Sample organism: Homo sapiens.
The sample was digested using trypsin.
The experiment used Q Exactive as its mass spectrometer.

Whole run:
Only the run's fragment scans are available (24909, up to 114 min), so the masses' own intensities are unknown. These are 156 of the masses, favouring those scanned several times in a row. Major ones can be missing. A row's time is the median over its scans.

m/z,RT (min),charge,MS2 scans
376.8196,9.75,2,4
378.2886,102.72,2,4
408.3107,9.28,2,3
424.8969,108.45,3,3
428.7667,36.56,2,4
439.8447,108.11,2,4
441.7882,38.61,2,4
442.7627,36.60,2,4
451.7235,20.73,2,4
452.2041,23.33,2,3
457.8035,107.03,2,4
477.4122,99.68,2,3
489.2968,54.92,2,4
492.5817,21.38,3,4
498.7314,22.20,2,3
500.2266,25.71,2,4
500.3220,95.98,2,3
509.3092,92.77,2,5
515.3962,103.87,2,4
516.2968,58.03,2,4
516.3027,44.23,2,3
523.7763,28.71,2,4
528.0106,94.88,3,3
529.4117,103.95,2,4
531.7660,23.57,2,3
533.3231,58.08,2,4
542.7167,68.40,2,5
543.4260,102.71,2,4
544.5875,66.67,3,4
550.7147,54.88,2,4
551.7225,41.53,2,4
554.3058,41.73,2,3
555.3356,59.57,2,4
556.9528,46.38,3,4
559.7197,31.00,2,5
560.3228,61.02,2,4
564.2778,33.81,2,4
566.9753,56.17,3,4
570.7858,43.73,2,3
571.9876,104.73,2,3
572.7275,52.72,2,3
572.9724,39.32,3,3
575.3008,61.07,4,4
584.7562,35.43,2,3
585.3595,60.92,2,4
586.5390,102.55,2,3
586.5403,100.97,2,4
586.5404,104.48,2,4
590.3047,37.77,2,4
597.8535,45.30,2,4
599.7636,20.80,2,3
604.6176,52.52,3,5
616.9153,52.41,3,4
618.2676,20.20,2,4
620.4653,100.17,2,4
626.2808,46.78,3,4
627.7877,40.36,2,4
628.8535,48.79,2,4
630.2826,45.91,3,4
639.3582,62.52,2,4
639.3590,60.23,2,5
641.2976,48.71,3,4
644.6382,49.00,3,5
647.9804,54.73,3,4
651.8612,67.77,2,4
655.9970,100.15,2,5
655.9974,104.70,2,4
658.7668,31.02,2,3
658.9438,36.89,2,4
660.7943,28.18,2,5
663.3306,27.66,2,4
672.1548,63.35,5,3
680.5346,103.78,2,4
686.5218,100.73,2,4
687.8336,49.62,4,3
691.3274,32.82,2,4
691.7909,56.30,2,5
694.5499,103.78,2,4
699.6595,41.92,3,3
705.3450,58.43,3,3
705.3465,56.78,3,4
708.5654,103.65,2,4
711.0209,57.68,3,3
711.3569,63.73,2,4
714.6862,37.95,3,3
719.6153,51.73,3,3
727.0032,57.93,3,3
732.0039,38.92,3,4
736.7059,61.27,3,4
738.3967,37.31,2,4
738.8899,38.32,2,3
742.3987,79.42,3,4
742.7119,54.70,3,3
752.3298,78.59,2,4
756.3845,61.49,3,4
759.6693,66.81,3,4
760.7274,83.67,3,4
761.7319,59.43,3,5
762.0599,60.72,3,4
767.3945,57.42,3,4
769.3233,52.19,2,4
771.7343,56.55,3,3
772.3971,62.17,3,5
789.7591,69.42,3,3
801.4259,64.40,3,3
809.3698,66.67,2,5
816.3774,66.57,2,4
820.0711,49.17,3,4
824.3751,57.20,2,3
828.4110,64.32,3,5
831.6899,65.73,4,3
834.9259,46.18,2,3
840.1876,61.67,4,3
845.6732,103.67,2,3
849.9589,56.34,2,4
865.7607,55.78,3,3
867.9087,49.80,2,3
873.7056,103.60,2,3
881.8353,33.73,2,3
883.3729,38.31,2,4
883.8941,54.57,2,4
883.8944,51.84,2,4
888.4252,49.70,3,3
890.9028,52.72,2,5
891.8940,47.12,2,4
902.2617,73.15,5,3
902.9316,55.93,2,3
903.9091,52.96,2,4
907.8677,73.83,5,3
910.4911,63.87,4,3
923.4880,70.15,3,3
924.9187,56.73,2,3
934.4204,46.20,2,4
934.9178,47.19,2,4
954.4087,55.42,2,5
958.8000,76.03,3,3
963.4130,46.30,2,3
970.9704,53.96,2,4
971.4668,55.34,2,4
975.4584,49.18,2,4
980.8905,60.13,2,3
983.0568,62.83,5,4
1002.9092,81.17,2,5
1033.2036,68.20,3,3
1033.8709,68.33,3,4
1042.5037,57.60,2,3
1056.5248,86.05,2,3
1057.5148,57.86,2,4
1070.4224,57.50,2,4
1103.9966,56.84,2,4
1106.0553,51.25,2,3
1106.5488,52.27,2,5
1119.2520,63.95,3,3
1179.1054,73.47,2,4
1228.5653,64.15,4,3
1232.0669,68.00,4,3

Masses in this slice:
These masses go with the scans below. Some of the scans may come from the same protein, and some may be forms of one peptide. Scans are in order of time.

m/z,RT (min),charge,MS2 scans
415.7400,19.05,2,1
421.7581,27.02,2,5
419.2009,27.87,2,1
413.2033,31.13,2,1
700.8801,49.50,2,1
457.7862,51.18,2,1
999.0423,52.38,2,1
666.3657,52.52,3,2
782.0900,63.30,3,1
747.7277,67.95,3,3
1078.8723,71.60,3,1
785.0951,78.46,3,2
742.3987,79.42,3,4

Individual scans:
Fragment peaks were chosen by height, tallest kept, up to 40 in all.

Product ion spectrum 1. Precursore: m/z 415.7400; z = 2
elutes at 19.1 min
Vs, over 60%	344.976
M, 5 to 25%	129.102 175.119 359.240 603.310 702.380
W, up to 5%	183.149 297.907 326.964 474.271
Fragment ions:
175.119  y1
359.240  y3
474.271  y4
603.310  y5
702.380  y6
Peptide call: KVEDLAR, 99%
From: ATP-dependent RNA helicase DDX18 (DDX18, Q9NVP1)

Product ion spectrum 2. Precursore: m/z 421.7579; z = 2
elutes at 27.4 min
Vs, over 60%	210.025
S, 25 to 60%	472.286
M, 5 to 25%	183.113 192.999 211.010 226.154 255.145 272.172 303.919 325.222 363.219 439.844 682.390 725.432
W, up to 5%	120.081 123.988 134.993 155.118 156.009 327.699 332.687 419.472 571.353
Fragment ions:
272.172  y2
472.286  b4
571.353  b5
255.145  y2-NH3
Peptide call: LEKTVPR, 55% / VATVSLPR, 10% / other, 35%
From: Bifunctional peptidase and arginyl-hydroxylase JMJD5 (KDM8, Q8N371), if the peptide is right

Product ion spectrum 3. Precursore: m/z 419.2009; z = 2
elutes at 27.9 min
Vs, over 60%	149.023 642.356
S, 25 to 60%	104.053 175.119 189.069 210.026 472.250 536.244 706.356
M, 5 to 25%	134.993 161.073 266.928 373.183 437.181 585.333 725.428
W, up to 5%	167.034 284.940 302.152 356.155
Fragment ions:
175.119  y1
437.181  y3
536.244  y4
706.356  y6
189.069  b2
302.152  b3
373.183  y3-CH4SO
472.250  y4-CH4SO
585.333  y5-CH4SO
642.356  y6-CH4SO
161.073  a2
104.053  immonium M
Peptide call: MGLVM[+15.9949]DR, 99%
From: Heterogeneous nuclear ribonucleoprotein M (HNRNPM, P52272)

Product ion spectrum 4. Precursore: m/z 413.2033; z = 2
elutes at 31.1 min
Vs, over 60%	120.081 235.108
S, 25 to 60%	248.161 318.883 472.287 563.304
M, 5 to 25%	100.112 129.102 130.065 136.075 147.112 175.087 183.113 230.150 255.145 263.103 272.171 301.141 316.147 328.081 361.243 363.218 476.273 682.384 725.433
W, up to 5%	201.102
Fragment ions:
147.112  y1
248.161  y2
361.243  y3
476.273  y4
563.304  y5
263.103  b2
129.102  y1-H2O
230.150  y2-H2O
235.108  a2
120.081  immonium F
Peptide call: DFSDITK, 99%
From: Nucleolar RNA helicase 2 (DDX21, Q9NR30)

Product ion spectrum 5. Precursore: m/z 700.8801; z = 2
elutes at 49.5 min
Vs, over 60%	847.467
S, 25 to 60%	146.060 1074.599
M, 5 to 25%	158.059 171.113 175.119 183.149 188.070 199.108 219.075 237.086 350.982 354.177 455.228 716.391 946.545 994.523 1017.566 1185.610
Fragment ions:
175.119  y1
847.467  y7
946.545  y8
1017.566  y9
1074.599  y10
199.108  b2
455.228  b5
1185.610  y11-NH3
171.113  a2
354.177  internal-PQGA
Peptide call: TPQGAVPAYLLDR, 99%
From: Ribosome biogenesis protein NSA2 homolog (NSA2, O95478)

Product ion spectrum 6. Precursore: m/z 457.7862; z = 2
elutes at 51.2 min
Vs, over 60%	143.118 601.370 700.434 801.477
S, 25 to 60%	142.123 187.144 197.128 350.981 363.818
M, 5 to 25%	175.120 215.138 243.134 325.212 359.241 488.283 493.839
Fragment ions:
175.120  y1
359.241  y3
488.283  y4
601.370  y5
700.434  y6
801.477  y7
215.138  b2
197.128  b2-H2O
187.144  a2
243.134  internal-LE
Peptide call: ITVLEALR, 99%
From: ATPase family AAA domain-containing protein 3A (ATAD3A, Q9NVI7) (or a close relative)

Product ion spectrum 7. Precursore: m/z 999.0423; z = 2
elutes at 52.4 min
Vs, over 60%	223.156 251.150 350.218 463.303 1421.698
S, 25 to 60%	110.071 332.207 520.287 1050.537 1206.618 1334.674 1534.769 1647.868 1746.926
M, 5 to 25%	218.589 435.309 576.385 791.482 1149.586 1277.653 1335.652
Fragment ions:
520.287  y4
1050.537  y10
1149.586  y11
1206.618  y12
1277.653  y13
1334.674  y14
1421.698  y15
1534.769  y16
1647.868  y17
1746.926  y18
251.150  b2
350.218  b3
463.303  b4
576.385  b5
791.482  b8
332.207  b3-H2O
223.156  a2
435.309  a4
110.071  immonium H
Peptide call: HIVIISGAGVSAESGVPTFR, 99%
From: NAD-dependent protein deacylase sirtuin-5, mitochondrial (SIRT5, Q9NXA8)

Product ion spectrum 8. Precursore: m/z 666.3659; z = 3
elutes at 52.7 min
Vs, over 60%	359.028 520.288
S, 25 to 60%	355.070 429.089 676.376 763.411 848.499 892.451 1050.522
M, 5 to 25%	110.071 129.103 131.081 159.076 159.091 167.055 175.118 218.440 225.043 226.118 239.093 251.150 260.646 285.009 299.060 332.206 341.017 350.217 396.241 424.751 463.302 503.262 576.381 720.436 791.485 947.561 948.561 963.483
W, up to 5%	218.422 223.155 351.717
The same neutral mass as scan 7, at another charge and at about the same time. The peaks in common include that scan's b2, b3, b4, b5, b8, y4 and y10.
Fragment ions:
175.118  y1
520.288  y4
260.646  y4++
676.376  y6
763.411  y7
892.451  y8
963.483  y9
1050.522  y10
251.150  b2
350.217  b3
463.302  b4
576.381  b5
720.436  b7
791.485  b8
396.241  b8++
848.499  b9
424.751  b9++
947.561  b10
503.262  y4-NH3
332.206  b3-H2O
351.717  b7-H2O++
223.155  a2
131.081  internal-SA-CO
159.076  internal-SA
110.071  immonium H
948.561  b10 iso1
Peptide call: HIVIISGAGVSAESGVPTFR, 99%
From: NAD-dependent protein deacylase sirtuin-5, mitochondrial (SIRT5, Q9NXA8)

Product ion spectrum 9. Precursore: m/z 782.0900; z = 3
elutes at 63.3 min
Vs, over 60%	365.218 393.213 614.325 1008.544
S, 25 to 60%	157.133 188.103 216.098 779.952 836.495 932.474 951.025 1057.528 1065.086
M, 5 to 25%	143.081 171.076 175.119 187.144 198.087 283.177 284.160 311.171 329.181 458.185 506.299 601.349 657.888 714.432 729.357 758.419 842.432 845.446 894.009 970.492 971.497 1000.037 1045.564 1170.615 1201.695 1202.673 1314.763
Fragment ions: none
Peptide call: unidentified

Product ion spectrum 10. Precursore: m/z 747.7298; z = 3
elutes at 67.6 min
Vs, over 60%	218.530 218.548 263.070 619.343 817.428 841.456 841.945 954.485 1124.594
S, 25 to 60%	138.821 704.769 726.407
Fragment ions:
817.428  y7
954.485  y8
1124.594  y10
619.343  y11++
726.407  y13++
841.456  y15++
263.070  internal-DM[+15.9949]
Peptide call: LADM[+15.9949]LTEITLGLHAC[+57.0215]LQLGR, 90%
From: Glutaryl-CoA dehydrogenase, mitochondrial (GCDH, Q92947)

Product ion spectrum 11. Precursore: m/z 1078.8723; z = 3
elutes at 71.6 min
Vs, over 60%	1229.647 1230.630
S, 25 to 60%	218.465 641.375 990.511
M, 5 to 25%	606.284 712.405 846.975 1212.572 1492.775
Fragment ions:
641.375  y6
712.405  y7
990.511  y9
1229.647  y12
606.284  b10++
Peptide call: ELAHC[+57.0215]DLC[+57.0215]LVVGTSSVVYPAAMFAPQVAAR selected as M+2, 60% / other, 40%
From: NAD-dependent protein deacylase sirtuin-5, mitochondrial (SIRT5, Q9NXA8), if the peptide is right

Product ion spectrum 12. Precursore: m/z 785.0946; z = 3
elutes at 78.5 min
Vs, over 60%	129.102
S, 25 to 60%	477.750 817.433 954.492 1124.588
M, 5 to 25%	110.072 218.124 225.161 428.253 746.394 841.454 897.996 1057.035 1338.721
Relative to scan 10, the neutral mass is about 112.09 Da heavier. The peaks in common include that scan's y7, y8, y10 and y15++.
Fragment ions:
746.394  y6
817.433  y7
954.492  y8
477.750  y8++
1124.588  y10
1338.721  y12
841.454  y15++
897.996  y16++
428.253  b4
225.161  b2-NH3
110.072  immonium H
Peptide call: KLADMLTEITLGLHAC[+57.0215]LQLGR, 90%
From: Glutaryl-CoA dehydrogenase, mitochondrial (GCDH, Q92947)

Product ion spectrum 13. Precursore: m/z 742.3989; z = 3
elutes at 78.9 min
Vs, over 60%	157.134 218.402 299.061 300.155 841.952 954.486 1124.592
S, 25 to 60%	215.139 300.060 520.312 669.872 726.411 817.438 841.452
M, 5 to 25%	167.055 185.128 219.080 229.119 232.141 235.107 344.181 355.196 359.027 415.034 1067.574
Relative to scan 10, the neutral mass is about 15.99 Da lighter. Shared peaks include scan 10's y7, y8, y10, y13++ and y15++.
Fragment ions:
232.141  y2
817.438  y7
954.486  y8
1067.574  y9
1124.592  y10
669.872  y12++
726.411  y13++
841.452  y15++
185.128  b2
300.155  b3
157.134  a2
215.139  internal-LT
344.181  internal-LTE
841.952  y15++ iso1
Peptide call: LADMLTEITLGLHAC[+57.0215]LQLGR, 99%
From: Glutaryl-CoA dehydrogenase, mitochondrial (GCDH, Q92947)

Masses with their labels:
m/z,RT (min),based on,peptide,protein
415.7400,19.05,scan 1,KVEDLAR,DDX18
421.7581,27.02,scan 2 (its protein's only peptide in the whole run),LEKTVPR (uncertain),"KDM8, if the peptide is right (rests on one peptide)"
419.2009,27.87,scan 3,MGLVM[+15.9949]DR,HNRNPM
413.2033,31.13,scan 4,DFSDITK,DDX21
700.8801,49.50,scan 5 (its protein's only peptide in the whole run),TPQGAVPAYLLDR,NSA2 (rests on one peptide)
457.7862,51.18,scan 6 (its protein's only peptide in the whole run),ITVLEALR,ATAD3A (or a close relative) (rests on one peptide)
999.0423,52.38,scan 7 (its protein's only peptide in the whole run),HIVIISGAGVSAESGVPTFR,SIRT5 (rests on one peptide)
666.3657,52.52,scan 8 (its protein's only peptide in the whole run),HIVIISGAGVSAESGVPTFR,SIRT5 (rests on one peptide)
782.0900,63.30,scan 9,not assigned,-
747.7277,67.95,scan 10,LADM[+15.9949]LTEITLGLHAC[+57.0215]LQLGR,GCDH
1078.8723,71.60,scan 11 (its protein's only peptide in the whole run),ELAHC[+57.0215]DLC[+57.0215]LVVGTSSVVYPAAMFAPQVAAR selected as M+2 (uncertain),"SIRT5, if the peptide is right (rests on one peptide)"
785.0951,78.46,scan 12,KLADMLTEITLGLHAC[+57.0215]LQLGR,GCDH
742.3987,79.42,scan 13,LADMLTEITLGLHAC[+57.0215]LQLGR,GCDH

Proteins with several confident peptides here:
- Scans 10, 12 and 13: 2 peptides of Glutaryl-CoA dehydrogenase, mitochondrial (GCDH, Q92947). These scans cover residues 335-355 of its 438 residues.